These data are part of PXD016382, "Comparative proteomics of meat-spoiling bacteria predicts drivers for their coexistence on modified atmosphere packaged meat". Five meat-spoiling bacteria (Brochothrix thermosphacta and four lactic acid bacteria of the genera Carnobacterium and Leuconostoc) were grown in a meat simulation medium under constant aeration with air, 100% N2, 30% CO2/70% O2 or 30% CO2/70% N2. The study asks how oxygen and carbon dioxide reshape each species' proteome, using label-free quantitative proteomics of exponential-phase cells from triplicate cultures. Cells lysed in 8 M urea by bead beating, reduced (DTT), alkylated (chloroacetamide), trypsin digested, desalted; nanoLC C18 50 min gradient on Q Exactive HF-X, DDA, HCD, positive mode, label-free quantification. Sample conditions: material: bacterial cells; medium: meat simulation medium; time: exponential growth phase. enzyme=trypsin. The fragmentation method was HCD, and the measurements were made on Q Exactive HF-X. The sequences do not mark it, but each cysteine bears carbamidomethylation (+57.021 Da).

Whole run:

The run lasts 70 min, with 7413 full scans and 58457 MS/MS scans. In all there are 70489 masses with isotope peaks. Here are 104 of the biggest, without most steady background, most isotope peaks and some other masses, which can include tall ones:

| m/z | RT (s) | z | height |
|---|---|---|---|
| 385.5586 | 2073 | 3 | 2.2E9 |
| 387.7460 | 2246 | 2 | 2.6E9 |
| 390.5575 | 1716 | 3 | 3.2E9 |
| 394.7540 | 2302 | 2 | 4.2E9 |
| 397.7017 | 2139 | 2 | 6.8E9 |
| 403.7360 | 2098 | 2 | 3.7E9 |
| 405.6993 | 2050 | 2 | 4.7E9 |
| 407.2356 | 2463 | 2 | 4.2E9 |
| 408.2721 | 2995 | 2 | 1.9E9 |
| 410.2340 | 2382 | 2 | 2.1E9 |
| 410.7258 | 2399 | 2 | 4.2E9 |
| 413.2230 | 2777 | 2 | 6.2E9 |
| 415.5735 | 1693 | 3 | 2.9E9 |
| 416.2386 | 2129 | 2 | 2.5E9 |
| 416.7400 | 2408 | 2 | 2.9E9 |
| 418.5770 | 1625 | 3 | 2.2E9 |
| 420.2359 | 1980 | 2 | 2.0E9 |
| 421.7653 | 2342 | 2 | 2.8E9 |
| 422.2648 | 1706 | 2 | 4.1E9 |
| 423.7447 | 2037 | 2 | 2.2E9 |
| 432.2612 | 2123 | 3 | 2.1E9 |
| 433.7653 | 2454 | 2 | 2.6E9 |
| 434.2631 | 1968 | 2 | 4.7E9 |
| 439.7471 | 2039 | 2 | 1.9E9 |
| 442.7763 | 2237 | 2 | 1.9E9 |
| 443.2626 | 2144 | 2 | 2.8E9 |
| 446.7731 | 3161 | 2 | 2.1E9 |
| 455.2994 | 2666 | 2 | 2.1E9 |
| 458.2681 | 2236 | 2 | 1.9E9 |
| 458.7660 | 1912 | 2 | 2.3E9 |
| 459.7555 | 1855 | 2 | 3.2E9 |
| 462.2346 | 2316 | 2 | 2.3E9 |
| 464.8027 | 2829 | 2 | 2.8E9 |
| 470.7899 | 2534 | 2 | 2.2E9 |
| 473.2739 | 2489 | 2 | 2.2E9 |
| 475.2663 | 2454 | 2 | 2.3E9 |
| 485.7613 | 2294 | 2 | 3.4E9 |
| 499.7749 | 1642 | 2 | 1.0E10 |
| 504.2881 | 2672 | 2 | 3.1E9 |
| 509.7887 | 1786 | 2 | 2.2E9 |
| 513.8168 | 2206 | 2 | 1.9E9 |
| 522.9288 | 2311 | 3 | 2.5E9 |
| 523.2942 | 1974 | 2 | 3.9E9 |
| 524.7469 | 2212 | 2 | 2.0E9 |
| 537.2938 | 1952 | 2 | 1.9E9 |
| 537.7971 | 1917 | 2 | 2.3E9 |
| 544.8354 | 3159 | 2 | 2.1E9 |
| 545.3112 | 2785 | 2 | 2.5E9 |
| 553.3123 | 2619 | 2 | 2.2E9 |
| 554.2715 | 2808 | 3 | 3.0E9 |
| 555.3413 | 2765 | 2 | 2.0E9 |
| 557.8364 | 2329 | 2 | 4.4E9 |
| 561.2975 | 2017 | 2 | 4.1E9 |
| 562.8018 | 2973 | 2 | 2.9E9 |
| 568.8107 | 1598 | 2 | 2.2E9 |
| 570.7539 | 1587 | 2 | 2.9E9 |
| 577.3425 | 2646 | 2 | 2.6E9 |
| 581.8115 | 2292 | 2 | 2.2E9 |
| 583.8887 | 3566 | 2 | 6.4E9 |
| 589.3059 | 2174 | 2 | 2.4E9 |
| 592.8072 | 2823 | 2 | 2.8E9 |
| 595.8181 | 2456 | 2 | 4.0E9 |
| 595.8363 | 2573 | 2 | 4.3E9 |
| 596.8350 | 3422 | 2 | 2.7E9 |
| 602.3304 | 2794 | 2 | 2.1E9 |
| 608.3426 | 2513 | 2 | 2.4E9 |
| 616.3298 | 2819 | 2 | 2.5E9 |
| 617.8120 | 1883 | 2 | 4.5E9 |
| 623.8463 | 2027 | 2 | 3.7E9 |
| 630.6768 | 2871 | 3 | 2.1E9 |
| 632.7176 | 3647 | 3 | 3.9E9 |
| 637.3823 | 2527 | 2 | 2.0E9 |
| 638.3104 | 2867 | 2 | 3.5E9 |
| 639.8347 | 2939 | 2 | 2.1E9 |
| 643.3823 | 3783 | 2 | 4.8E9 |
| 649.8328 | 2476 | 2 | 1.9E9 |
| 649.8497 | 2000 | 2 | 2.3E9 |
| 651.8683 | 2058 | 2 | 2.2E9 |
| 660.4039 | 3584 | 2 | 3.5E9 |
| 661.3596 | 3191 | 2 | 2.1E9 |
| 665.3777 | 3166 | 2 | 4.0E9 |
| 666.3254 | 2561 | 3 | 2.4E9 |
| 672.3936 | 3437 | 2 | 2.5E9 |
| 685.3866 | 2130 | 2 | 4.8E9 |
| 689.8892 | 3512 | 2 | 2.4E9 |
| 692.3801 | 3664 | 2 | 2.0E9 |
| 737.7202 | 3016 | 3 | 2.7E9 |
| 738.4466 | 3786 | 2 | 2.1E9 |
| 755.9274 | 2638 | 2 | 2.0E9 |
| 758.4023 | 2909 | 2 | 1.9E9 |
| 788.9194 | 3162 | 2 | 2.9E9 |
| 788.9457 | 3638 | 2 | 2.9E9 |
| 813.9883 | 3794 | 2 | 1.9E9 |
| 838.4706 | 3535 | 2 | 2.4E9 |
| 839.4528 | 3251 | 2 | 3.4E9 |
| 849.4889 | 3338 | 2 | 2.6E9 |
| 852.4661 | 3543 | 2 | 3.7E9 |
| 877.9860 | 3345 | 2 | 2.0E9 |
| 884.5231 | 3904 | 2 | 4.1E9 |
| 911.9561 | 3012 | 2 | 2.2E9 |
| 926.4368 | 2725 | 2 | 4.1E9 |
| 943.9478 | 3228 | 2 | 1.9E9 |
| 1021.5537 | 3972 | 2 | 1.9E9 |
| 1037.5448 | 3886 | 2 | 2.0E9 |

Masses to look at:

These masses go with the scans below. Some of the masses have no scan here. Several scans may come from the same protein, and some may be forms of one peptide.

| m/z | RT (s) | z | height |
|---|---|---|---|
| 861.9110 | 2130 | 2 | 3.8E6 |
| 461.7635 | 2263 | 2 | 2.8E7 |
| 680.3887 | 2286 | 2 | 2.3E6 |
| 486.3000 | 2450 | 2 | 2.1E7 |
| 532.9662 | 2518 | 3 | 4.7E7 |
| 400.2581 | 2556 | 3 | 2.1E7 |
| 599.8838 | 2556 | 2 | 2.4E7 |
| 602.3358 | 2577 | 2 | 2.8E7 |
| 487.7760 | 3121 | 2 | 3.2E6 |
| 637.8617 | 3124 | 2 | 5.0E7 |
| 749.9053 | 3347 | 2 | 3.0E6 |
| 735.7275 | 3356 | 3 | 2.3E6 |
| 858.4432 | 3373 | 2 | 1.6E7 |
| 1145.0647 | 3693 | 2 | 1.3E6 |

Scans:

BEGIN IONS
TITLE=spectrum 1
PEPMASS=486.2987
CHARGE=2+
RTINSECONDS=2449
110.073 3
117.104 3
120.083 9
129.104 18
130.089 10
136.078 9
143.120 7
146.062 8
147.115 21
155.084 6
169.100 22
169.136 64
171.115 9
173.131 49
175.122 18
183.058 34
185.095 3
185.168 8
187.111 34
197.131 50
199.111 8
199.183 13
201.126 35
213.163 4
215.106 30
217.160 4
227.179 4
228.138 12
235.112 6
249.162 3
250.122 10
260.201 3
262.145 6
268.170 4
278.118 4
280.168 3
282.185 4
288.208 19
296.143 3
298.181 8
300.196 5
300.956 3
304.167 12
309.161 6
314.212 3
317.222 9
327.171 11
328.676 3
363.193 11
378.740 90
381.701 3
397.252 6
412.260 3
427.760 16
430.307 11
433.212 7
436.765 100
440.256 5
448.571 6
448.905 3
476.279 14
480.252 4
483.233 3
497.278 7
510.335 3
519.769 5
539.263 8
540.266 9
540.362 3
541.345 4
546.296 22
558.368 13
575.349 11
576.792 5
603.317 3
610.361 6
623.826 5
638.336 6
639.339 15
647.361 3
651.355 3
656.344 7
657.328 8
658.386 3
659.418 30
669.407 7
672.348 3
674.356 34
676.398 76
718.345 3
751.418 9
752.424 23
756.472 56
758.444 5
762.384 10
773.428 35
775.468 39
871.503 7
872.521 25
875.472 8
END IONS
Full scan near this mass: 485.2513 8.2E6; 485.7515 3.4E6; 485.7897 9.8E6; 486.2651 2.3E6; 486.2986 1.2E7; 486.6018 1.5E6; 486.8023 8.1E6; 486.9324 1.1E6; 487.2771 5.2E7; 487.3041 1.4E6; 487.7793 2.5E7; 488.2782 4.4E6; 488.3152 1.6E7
What each peak is:
m/z 129.104: y1-H2O
m/z 130.089: y1-NH3
m/z 147.115: y1
m/z 169.136: a2
m/z 197.131: b2
m/z 262.145: y2
m/z 280.168: int(PVT-H2O)
m/z 298.181: int(PVT)
m/z 314.212: int(TVL)
m/z 363.193: y3
m/z 397.252: b4
m/z 427.760: y8-H2O²⁺
m/z 436.765: y8²⁺
m/z 476.279: y4
m/z 510.335: int(PVTVL)
m/z 575.349: y5
m/z 658.386: y6-H2O
m/z 676.398: y6
m/z 758.444: y7-NH3
m/z 775.468: y7
m/z 872.521: y8
Likeliest peptide: VPVTVLTDK (99%)
Probably mixed in: SLVQLEER/2 at m/z 487.28, with y1 175.122, b2 201.126, b3 300.196, y2 304.167, y3 433.212, b5 541.345, y4 546.296, y5 674.356, y6 773.428

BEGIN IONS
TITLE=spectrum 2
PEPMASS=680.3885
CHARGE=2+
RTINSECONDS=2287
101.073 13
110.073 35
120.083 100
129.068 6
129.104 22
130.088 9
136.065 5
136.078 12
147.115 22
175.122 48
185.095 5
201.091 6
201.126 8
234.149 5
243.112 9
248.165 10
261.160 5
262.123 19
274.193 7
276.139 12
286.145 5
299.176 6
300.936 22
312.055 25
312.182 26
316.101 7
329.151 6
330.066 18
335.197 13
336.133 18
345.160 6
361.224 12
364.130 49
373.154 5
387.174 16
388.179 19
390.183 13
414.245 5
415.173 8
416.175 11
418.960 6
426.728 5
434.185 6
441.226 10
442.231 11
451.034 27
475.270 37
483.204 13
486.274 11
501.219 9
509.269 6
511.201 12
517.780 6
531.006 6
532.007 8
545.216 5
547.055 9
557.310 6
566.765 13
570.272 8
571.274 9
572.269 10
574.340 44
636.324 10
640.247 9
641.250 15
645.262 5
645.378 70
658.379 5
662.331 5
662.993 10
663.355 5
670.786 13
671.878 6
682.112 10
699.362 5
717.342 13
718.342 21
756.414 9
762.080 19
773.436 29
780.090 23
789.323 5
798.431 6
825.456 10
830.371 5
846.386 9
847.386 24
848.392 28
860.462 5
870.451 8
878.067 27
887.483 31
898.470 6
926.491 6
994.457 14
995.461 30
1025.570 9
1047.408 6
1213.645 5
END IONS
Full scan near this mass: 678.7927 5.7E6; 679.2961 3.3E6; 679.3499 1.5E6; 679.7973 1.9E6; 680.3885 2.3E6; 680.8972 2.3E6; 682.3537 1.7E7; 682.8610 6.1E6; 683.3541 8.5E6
What each peak is:
m/z 129.104: y1-H2O
m/z 130.088: y1-NH3
m/z 147.115: y1
m/z 248.165: y2
m/z 335.197: y3
m/z 486.274: b4
m/z 671.878: precursor-NH3²⁺
m/z 825.456: b7
m/z 926.491: b8
m/z 1025.570: b9
m/z 1213.645: b11
Likeliest peptide: RDTIPIETVSTK (90%)

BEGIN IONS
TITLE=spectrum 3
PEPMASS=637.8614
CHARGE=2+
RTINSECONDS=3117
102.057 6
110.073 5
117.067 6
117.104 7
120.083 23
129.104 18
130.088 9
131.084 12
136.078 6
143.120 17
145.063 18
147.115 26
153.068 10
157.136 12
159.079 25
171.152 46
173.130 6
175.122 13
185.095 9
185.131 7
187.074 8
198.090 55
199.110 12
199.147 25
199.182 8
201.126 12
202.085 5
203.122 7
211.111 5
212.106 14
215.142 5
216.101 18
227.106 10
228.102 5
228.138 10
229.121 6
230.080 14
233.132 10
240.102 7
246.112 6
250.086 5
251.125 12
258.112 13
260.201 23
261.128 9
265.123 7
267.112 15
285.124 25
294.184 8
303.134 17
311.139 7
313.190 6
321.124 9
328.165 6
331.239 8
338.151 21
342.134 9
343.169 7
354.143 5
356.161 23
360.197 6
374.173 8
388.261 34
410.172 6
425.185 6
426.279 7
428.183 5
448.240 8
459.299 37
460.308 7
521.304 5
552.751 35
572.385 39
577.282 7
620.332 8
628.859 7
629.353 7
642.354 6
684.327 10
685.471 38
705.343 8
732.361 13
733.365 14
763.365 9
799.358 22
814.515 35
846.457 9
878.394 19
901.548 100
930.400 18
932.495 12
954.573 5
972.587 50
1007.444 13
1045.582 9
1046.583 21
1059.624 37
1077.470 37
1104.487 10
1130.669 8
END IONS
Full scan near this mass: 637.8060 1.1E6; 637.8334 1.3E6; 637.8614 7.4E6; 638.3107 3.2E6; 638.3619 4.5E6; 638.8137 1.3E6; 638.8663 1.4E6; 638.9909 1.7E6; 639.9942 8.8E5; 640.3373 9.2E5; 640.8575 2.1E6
What each peak is:
m/z 102.057: imm(E)
m/z 117.067: a2
m/z 129.104: y1-H2O
m/z 130.088: y1-NH3
m/z 131.084: int(SA-CO)
m/z 145.063: b2
m/z 147.115: y1
m/z 157.136: int(LA-CO)
m/z 159.079: int(SA)
m/z 185.131: int(LA)
m/z 198.090: b3-H2O
m/z 216.101: b3
m/z 228.102: int(SAS-H2O)
m/z 246.112: int(SAS)
m/z 260.201: y2
m/z 285.124: b4-H2O
m/z 303.134: b4
m/z 313.190: int(LAGA)
m/z 331.239: y3
m/z 356.161: b5-H2O
m/z 374.173: b5
m/z 388.261: y4
m/z 459.299: y5
m/z 521.304: y11-H2O²⁺
m/z 572.385: y6
m/z 628.859: precursor-H2O²⁺
m/z 629.353: precursor-NH3²⁺
m/z 685.471: y7
m/z 814.515: y8
m/z 901.548: y9
m/z 954.573: y10-H2O
m/z 972.587: y10
m/z 1059.624: y11
m/z 1130.669: y12
Likeliest peptide: GSASASEILAGALK (99%)
Probably mixed in: GIPEDWEAAMR/2 at m/z 637.81, with y1 175.122, y4 448.240, y5 577.282, y6 763.365, y7 878.394, y8 1007.444, y9 1104.487

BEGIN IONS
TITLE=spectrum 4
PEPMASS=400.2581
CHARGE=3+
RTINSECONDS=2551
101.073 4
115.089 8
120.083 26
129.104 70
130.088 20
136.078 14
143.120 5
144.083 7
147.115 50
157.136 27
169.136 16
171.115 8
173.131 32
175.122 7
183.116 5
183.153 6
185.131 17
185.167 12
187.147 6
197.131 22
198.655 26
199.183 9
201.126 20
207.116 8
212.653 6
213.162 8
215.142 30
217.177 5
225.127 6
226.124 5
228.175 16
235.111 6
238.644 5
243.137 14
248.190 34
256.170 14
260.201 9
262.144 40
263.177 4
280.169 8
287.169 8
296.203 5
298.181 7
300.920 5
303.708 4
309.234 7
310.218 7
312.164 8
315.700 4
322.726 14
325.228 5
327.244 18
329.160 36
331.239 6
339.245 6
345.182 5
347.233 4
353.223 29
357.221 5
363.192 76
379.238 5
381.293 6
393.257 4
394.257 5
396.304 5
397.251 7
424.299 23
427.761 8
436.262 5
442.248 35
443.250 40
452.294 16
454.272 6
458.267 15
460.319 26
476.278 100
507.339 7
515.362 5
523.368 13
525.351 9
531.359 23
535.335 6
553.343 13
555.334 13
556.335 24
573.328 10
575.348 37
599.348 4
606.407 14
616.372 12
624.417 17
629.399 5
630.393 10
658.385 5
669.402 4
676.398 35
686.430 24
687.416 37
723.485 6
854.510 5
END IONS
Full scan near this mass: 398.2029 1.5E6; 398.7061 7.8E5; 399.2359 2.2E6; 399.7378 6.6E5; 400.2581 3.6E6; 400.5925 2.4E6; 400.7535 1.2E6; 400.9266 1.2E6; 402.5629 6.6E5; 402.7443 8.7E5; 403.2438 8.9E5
Relative to scan 1, this peptide measures about 227.17 Da heavier. The peaks in common include that scan's y1, y2, y3, y4, y5 and y6. Shifted by that mass: that scan's b2 to 424.299 (b4 here), b4 to 624.417 (b6 here).
What each peak is:
m/z 129.104: y1-H2O
m/z 130.088: y1-NH3
m/z 147.115: y1
m/z 212.653: b4²⁺
m/z 228.175: b2
m/z 238.644: y4²⁺
m/z 262.144: y2
m/z 280.169: int(PVT-H2O)
m/z 296.203: int(VPV)
m/z 298.181: int(PVT)
m/z 303.708: b6-H2O²⁺
m/z 309.234: b3-H2O
m/z 310.218: b3-NH3
m/z 325.228: int(KVP)
m/z 327.244: b3
m/z 345.182: y3-H2O
m/z 363.192: y3
m/z 394.257: precursor-H2O³⁺
m/z 396.304: a4
m/z 397.251: int(VPVT)
m/z 424.299: b4
m/z 427.761: y8-H2O²⁺
m/z 458.267: y4-H2O
m/z 476.278: y4
m/z 523.368: b5
m/z 575.348: y5
m/z 606.407: b6-H2O
m/z 624.417: b6
m/z 658.385: y6-H2O
m/z 676.398: y6
m/z 723.485: b7
m/z 854.510: y8-H2O
Likeliest peptide: VKVPVTVLTDK (99%)

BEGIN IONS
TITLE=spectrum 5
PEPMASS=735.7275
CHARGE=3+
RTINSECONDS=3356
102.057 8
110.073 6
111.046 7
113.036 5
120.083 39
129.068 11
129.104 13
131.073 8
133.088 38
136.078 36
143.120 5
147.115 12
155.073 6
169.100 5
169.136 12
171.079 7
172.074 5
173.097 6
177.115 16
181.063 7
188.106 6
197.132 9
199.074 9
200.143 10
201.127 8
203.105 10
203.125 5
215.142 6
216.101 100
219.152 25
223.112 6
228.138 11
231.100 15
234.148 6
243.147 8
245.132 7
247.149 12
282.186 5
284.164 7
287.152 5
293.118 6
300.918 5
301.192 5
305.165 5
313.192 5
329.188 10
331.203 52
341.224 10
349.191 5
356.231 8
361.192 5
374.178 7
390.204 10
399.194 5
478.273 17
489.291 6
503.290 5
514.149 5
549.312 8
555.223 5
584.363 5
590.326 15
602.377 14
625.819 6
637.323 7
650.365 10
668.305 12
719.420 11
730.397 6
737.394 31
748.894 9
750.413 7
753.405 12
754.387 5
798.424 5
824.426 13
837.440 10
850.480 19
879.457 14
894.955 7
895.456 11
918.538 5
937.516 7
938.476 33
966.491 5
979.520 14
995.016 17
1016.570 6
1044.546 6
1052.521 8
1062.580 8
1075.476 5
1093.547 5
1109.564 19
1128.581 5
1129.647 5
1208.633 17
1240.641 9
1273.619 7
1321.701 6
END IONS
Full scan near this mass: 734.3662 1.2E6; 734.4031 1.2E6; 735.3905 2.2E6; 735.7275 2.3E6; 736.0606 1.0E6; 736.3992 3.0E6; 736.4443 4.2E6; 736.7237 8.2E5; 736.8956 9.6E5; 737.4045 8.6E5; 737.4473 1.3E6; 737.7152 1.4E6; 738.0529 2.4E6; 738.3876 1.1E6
What each peak is:
m/z 102.057: imm(E)
m/z 120.083: imm(F)
m/z 129.104: y1-H2O
m/z 136.078: imm(Y)
m/z 147.115: y1
m/z 219.152: a2
m/z 234.148: y2
m/z 247.149: b2
m/z 313.192: y3-H2O
m/z 331.203: y3
m/z 361.192: b3
m/z 374.178: int(PFE)
m/z 478.273: y4
m/z 489.291: b4
m/z 549.312: y5
m/z 584.363: b5-H2O
m/z 602.377: b5
m/z 650.365: y6
m/z 737.394: y7
m/z 850.480: y8
m/z 979.520: y9
m/z 1062.580: b9
Likeliest peptide: FVNKLPFESYELSTAFPSK picked at isotope +1 (99%)

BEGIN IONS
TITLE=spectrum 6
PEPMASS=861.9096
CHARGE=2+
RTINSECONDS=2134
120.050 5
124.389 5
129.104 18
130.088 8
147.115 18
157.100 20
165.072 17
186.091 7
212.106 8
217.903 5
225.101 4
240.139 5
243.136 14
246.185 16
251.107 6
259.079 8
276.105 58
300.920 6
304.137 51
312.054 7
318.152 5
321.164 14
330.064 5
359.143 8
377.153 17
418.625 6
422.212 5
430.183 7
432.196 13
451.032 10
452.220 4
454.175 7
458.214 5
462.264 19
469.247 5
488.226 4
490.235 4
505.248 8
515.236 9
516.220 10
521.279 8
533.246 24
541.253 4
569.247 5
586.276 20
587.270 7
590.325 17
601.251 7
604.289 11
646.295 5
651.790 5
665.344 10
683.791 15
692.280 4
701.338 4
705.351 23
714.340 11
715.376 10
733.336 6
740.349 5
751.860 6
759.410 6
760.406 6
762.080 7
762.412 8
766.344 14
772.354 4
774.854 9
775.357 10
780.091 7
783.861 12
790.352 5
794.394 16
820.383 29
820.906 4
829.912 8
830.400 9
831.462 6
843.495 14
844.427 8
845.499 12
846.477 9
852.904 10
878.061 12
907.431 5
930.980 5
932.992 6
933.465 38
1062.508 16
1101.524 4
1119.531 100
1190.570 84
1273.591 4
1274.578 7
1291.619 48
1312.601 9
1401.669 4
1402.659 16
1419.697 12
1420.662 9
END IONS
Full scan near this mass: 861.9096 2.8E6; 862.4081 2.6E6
What each peak is:
m/z 129.104: a2
m/z 130.088: y1-NH3
m/z 147.115: y1
m/z 157.100: b2
m/z 240.139: b3-CH4SO
m/z 243.136: int(EL)
m/z 246.185: y2
m/z 276.105: int(M[+15.9949]Q)
m/z 304.137: b3
m/z 359.143: int(M[+15.9949]QT-H2O)
m/z 377.153: int(M[+15.9949]QT)
m/z 432.196: b4
m/z 462.264: y4
m/z 469.247: b5-CH4SO
m/z 505.248: a5
m/z 515.236: b5-H2O
m/z 516.220: b5-NH3
m/z 533.246: b5
m/z 586.276: b6-H2O
m/z 587.270: y11-NH3²⁺
m/z 590.325: y5
m/z 604.289: b6
m/z 701.338: y13-H2O²⁺
m/z 705.351: y6
m/z 751.860: y14-CH4SO²⁺
m/z 774.854: y14-H2O²⁺
m/z 775.357: y14-H2O²⁺ iso1
m/z 783.861: y14²⁺
m/z 790.352: b8
m/z 820.383: y7
m/z 829.912: precursor-CH4SO²⁺
m/z 852.904: precursor-H2O²⁺
m/z 933.465: y8
m/z 1062.508: y9
m/z 1101.524: y10-H2O
m/z 1119.531: y10
m/z 1190.570: y11
m/z 1291.619: y12
m/z 1401.669: y13-H2O
m/z 1402.659: y13-NH3
Likeliest peptide: GVM[+15.9949]QTAGELDDQSEVK (99%)

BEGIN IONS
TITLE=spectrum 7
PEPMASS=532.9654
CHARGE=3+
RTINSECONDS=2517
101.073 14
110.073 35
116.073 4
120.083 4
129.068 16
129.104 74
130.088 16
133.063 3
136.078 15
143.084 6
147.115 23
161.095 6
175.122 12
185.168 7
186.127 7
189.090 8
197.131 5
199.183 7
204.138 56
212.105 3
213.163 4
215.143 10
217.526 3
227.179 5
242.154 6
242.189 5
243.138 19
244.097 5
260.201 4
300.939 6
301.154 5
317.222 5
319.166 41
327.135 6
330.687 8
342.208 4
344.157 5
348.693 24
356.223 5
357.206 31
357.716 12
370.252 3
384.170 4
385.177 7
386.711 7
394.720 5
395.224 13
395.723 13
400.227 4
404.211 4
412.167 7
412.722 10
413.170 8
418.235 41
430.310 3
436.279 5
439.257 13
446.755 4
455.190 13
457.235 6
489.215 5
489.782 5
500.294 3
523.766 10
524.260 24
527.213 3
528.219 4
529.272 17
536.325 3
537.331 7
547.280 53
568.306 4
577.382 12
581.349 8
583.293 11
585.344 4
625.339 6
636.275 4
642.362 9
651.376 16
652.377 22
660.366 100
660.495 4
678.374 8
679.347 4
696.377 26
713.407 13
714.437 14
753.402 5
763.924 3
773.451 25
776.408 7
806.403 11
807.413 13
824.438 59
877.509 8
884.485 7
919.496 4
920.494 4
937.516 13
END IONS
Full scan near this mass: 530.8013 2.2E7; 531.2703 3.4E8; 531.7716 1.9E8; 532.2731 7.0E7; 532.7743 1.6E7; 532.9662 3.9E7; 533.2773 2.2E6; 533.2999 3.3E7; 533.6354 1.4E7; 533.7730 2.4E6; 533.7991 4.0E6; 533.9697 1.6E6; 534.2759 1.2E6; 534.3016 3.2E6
What each peak is:
m/z 101.073: a2
m/z 129.068: b2
m/z 129.104: y1-H2O
m/z 130.088: y1-NH3
m/z 147.115: y1
m/z 186.127: y2-H2O
m/z 199.183: int(IL-CO)
m/z 204.138: y2
m/z 212.105: int(PN)
m/z 215.143: int(LE-CO)
m/z 227.179: int(IL)
m/z 242.154: b3
m/z 242.189: int(LK)
m/z 243.138: int(LE)
m/z 244.097: int(DQ)
m/z 301.154: y3-H2O
m/z 319.166: y3
m/z 327.135: int(PND)
m/z 330.687: y6²⁺
m/z 342.208: int(LEV)
m/z 348.693: b7²⁺
m/z 356.223: int(ILE)
m/z 370.252: b4
m/z 400.227: y4-H2O
m/z 404.211: b8-NH3²⁺
m/z 412.722: b8²⁺
m/z 418.235: y4
m/z 457.235: int(LEVD)
m/z 529.272: y5-H2O
m/z 547.280: y5
m/z 581.349: b6
m/z 660.366: y6
m/z 678.374: y12²⁺
m/z 679.347: b7-NH3
m/z 696.377: b7
m/z 773.451: y7
m/z 807.413: b8-NH3
m/z 824.438: b8
m/z 884.485: y8-NH3
m/z 920.494: b9-NH3
m/z 937.516: b9
Likeliest peptide: AGLKPNDQILEVDGK (99%)

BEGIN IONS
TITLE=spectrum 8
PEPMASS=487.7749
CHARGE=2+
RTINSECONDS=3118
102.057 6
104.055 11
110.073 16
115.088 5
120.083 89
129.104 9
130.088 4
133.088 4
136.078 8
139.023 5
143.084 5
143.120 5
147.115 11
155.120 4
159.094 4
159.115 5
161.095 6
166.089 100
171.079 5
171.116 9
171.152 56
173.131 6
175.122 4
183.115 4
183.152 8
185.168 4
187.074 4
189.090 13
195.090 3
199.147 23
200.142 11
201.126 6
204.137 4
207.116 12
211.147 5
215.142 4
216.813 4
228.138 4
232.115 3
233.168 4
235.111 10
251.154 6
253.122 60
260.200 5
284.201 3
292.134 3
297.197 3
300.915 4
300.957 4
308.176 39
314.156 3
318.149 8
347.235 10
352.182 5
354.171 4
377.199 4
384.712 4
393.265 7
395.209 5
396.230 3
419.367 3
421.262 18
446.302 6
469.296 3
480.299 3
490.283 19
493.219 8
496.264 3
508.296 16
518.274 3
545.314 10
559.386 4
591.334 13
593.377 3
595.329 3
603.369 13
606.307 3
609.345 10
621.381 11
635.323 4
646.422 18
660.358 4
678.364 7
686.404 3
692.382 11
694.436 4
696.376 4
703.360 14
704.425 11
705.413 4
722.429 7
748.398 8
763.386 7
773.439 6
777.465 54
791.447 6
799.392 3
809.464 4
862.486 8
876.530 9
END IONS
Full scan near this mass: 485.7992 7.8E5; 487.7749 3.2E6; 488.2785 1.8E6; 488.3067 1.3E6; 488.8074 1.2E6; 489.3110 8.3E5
What each peak is:
m/z 110.073: imm(H)
m/z 120.083: imm(F)
m/z 143.120: a2
m/z 161.095: int(TS-CO)
m/z 166.089: y1
m/z 171.079: int(TS-H2O)
m/z 171.116: b2
m/z 173.131: int(IS-CO)
m/z 183.115: int(IS-H2O)
m/z 189.090: int(TS)
m/z 195.090: int(GH)
m/z 201.126: int(IS)
m/z 215.142: int(IT)
m/z 235.111: y2-H2O
m/z 251.154: int(HI)
m/z 253.122: y2
m/z 308.176: b3
m/z 354.171: y3
m/z 393.265: a4
m/z 395.209: int(GHIS)
m/z 396.230: b8-H2O²⁺
m/z 421.262: b4
m/z 480.299: a5
m/z 490.283: b5-H2O
m/z 508.296: b5
m/z 603.369: b6-H2O
m/z 621.381: b6
m/z 694.436: a7
m/z 704.425: b7-H2O
m/z 722.429: b7
m/z 791.447: b8-H2O
m/z 809.464: b8
Likeliest peptide: IGHISITSF (99%)

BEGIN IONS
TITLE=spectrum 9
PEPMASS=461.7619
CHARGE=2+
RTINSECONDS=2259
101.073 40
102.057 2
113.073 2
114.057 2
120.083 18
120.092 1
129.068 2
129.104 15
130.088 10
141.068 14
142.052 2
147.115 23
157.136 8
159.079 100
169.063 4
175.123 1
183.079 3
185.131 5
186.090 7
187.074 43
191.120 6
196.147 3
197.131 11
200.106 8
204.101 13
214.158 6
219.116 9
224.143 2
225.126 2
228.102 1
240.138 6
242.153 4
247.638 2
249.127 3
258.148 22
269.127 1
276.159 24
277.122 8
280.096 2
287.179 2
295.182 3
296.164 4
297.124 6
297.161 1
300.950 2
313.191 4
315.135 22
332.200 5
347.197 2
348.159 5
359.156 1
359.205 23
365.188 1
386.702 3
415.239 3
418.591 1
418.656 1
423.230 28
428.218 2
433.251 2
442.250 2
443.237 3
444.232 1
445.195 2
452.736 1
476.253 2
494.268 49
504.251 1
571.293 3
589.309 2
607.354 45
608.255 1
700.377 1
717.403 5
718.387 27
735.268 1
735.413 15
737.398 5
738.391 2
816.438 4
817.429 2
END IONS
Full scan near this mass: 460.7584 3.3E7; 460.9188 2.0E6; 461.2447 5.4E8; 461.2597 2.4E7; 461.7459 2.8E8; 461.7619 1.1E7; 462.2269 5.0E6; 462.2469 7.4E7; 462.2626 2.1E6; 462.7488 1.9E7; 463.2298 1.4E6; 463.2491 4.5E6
What each peak is: no ion series assigned
Likeliest peptide: no peptide assigned

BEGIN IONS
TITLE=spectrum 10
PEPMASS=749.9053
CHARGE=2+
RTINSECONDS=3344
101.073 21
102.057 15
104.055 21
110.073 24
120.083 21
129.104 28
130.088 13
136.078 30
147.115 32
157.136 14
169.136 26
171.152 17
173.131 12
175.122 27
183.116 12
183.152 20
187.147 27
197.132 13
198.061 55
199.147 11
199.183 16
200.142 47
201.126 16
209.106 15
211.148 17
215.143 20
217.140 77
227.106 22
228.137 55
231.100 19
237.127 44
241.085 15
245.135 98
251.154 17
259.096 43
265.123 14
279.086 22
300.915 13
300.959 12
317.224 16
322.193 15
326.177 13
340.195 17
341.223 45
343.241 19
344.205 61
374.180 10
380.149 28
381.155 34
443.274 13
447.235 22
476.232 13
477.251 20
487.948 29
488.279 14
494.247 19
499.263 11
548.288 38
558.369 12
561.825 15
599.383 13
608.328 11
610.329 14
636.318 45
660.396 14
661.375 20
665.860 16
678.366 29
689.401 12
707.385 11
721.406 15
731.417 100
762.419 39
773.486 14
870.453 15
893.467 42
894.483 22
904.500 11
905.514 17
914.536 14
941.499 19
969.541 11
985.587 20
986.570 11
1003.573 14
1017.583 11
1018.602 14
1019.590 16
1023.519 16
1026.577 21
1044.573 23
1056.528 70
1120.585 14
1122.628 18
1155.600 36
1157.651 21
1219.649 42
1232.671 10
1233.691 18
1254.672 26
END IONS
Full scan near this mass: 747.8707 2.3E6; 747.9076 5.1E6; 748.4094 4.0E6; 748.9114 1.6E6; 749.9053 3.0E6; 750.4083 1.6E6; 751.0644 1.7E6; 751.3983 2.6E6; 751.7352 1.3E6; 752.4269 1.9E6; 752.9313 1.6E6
What each peak is:
m/z 101.073: imm(Q)
m/z 104.055: imm(M)
m/z 136.078: imm(Y)
m/z 175.122: y1
m/z 217.140: a2
m/z 245.135: b2
m/z 344.205: b3
m/z 443.274: b4
m/z 447.235: y4
m/z 548.288: y5
m/z 661.375: y6
m/z 762.419: y7
m/z 893.467: y8
m/z 1056.528: y9
m/z 1155.600: y10
m/z 1219.649: b11-H2O
m/z 1254.672: y11
Likeliest peptide: MIVVYMTLTGQSR (99%)

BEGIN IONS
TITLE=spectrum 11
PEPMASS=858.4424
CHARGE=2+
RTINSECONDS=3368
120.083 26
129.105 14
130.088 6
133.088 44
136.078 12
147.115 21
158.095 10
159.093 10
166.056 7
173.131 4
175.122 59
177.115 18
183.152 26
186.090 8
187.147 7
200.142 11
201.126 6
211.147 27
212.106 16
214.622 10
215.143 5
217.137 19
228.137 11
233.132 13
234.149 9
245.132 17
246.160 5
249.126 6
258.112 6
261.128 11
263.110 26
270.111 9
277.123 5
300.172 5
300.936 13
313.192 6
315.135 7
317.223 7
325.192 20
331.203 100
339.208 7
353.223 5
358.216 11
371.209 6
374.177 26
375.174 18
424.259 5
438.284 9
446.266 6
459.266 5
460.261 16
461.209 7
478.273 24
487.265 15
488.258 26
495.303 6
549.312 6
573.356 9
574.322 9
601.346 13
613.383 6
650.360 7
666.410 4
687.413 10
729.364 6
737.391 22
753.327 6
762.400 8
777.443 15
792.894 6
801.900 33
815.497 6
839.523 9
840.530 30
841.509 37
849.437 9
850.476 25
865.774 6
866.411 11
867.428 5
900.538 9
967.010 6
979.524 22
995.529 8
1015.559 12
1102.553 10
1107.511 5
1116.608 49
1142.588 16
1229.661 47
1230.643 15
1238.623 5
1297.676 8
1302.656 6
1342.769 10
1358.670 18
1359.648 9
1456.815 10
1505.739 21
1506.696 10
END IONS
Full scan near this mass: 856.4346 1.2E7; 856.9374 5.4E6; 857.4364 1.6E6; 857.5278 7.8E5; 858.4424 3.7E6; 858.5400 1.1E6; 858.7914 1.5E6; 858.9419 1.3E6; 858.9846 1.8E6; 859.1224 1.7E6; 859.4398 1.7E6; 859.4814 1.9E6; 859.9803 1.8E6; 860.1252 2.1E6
What each peak is:
m/z 120.083: imm(F)
m/z 129.105: y1-H2O
m/z 130.088: y1-NH3
m/z 136.078: imm(Y)
m/z 147.115: y1
m/z 183.152: a2
m/z 211.147: b2
m/z 234.149: y2
m/z 313.192: y3-H2O
m/z 331.203: y3
m/z 358.216: b3
m/z 374.177: int(PFE)
m/z 459.266: a4
m/z 460.261: y4-H2O
m/z 461.209: int(PFES)
m/z 478.273: y4
m/z 487.265: b4
m/z 549.312: y5
m/z 650.360: y6
m/z 737.391: y7
m/z 792.894: y14-H2O²⁺
m/z 801.900: y14²⁺
m/z 849.437: precursor-H2O²⁺
m/z 850.476: y8
m/z 866.411: b7
m/z 979.524: y9
m/z 1142.588: y10
m/z 1238.623: b11
m/z 1358.670: y12
m/z 1505.739: y13
Likeliest peptide: LPFESYELSTAFPSK (99%)
Probably mixed in: YPNLITDNVLQEGIK/2 at m/z 858.98, with b2 261.128, y3 317.223, b3 375.174, y4 446.266, b4 488.258, b5 601.346, y6 687.413, y9 1015.559, y10 1116.608, y13 1456.815

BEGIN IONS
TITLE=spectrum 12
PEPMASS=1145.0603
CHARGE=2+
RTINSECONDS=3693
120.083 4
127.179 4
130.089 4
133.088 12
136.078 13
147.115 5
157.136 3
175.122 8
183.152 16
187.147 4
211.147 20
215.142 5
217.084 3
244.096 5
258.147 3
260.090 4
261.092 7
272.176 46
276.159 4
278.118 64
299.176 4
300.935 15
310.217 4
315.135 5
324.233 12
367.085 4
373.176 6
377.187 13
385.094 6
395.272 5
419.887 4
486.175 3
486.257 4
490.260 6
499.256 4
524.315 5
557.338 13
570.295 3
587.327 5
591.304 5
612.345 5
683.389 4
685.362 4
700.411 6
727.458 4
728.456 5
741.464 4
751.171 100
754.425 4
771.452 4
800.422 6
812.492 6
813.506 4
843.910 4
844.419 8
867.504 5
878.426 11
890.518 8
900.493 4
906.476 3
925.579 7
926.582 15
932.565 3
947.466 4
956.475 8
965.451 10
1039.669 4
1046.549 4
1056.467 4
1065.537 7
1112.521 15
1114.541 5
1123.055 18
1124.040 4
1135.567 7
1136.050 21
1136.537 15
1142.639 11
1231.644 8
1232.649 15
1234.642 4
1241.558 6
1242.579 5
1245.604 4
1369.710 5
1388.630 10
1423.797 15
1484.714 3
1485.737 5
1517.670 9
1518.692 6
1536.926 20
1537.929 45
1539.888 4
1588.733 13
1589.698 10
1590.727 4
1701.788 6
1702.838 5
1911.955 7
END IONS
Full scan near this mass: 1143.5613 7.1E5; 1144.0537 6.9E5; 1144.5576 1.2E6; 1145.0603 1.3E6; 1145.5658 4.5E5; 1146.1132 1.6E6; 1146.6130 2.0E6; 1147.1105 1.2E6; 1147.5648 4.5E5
What each peak is:
m/z 120.083: imm(F)
m/z 130.089: y1-NH3
m/z 136.078: imm(Y)
m/z 147.115: y1
m/z 258.147: y2-H2O
m/z 261.092: b2-NH3
m/z 276.159: y2
m/z 278.118: b2
m/z 310.217: int(VPI)
m/z 324.233: int(PII)
m/z 377.187: b3
m/z 395.272: int(PIIA)
m/z 490.260: y4
m/z 524.315: int(PIIAE)
m/z 570.295: b5-NH3
m/z 587.327: b5
m/z 591.304: y5
m/z 683.389: b6-NH3
m/z 700.411: b6
m/z 754.425: b7-NH3
m/z 771.452: b7
m/z 878.426: y8
m/z 900.493: b8
m/z 947.466: y17-H2O²⁺
m/z 956.475: y17²⁺
m/z 965.451: y9
m/z 1112.521: y10
m/z 1135.567: precursor-H2O²⁺
m/z 1136.050: precursor-NH3²⁺
m/z 1241.558: y11
m/z 1388.630: y12
m/z 1517.670: y13
m/z 1588.733: y14
m/z 1701.788: y15
m/z 1911.955: y17
Likeliest peptide: YNVPIIAEFEFSGTETDVEK picked at isotope +1 (90%)

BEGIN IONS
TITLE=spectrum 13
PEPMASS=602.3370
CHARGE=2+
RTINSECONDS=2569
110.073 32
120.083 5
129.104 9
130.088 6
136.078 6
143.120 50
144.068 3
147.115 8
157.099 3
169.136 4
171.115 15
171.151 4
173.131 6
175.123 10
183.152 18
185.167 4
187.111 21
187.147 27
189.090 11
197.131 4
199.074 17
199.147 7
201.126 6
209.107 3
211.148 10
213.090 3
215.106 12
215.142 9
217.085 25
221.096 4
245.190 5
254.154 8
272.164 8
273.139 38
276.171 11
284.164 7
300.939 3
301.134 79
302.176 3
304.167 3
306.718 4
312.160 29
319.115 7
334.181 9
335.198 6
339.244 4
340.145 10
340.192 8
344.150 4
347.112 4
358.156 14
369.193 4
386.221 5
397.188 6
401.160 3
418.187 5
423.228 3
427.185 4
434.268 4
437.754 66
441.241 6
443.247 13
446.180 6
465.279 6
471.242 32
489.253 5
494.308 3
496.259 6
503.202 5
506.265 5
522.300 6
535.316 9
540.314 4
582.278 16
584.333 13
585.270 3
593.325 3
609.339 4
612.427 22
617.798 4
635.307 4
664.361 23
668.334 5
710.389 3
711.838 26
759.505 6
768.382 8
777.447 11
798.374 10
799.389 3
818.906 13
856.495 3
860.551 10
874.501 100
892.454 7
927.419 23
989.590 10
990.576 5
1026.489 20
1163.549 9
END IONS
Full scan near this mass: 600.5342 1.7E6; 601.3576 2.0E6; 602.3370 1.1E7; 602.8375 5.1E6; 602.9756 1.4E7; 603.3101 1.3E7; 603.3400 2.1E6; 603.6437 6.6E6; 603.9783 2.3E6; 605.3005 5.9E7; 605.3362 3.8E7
What each peak is:
m/z 129.104: y1-H2O
m/z 130.088: y1-NH3
m/z 147.115: y1
m/z 189.090: a2
m/z 199.074: b2-H2O
m/z 217.085: b2
m/z 302.176: a3
m/z 312.160: b3-H2O
m/z 335.198: y3
m/z 340.192: int(PIE)
m/z 434.268: y4
m/z 437.754: y8²⁺
m/z 441.241: int(PIET)
m/z 522.300: b5-H2O
m/z 535.316: y5
m/z 540.314: b5
m/z 593.325: precursor-H2O²⁺
m/z 664.361: y6
m/z 777.447: y7
m/z 856.495: y8-H2O
m/z 874.501: y8
Likeliest peptide: DTIPIETVSTK (99%)
Probably mixed in: GITISTAHVEYETETR/3 at m/z 602.98, with b2 171.115, y1 175.123, b3 272.164, y2 276.171, y4 506.265, y5 635.307, y6 798.374, y7 927.419, y8 1026.489, y9 1163.549

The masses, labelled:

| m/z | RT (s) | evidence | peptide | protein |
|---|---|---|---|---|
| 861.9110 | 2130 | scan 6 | GVM[+15.9949]QTAGELDDQSEVK | ctpA |
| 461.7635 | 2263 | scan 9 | unassigned | - |
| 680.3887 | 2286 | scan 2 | RDTIPIETVSTK | ctpA |
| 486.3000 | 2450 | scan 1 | VPVTVLTDK | ctpA |
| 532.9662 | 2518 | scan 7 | AGLKPNDQILEVDGK | ctpA |
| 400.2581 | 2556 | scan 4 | VKVPVTVLTDK | ctpA |
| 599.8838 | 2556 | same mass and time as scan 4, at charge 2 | VKVPVTVLTDK | ctpA |
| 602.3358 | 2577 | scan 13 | DTIPIETVSTK | ctpA |
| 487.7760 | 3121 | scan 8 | IGHISITSF | ctpA |
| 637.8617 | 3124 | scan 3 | GSASASEILAGALK | ctpA |
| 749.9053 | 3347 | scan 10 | MIVVYMTLTGQSR | Class Ib ribonucleoside-diphosphate reductase assembly flavoprotein NrdI (A0A1D2K882) |
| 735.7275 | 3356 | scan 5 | FVNKLPFESYELSTAFPSK picked at isotope +1 | Class Ib ribonucleoside-diphosphate reductase assembly flavoprotein NrdI (A0A1D2K882) |
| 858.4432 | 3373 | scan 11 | LPFESYELSTAFPSK | Class Ib ribonucleoside-diphosphate reductase assembly flavoprotein NrdI (A0A1D2K882) |
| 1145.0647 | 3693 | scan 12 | YNVPIIAEFEFSGTETDVEK picked at isotope +1 | Class Ib ribonucleoside-diphosphate reductase assembly flavoprotein NrdI (A0A1D2K882) |

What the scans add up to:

- Scans 1, 2, 3, 4, 6, 7, 8 and 13: 8 peptides of Carboxy-terminal processing protease CtpA (ctpA, A0A2X0QGP3). These scans cover residues 169-183, 224-235, 241-249, 326-350 and 366-381 of its 512 residues.
- Scans 5, 10, 11 and 12: 4 peptides of Class Ib ribonucleoside-diphosphate reductase assembly flavoprotein NrdI (BTBSAS_210027, A0A1D2K882). These scans cover residues 1-13, 15-33 and 93-112 of its 127 residues.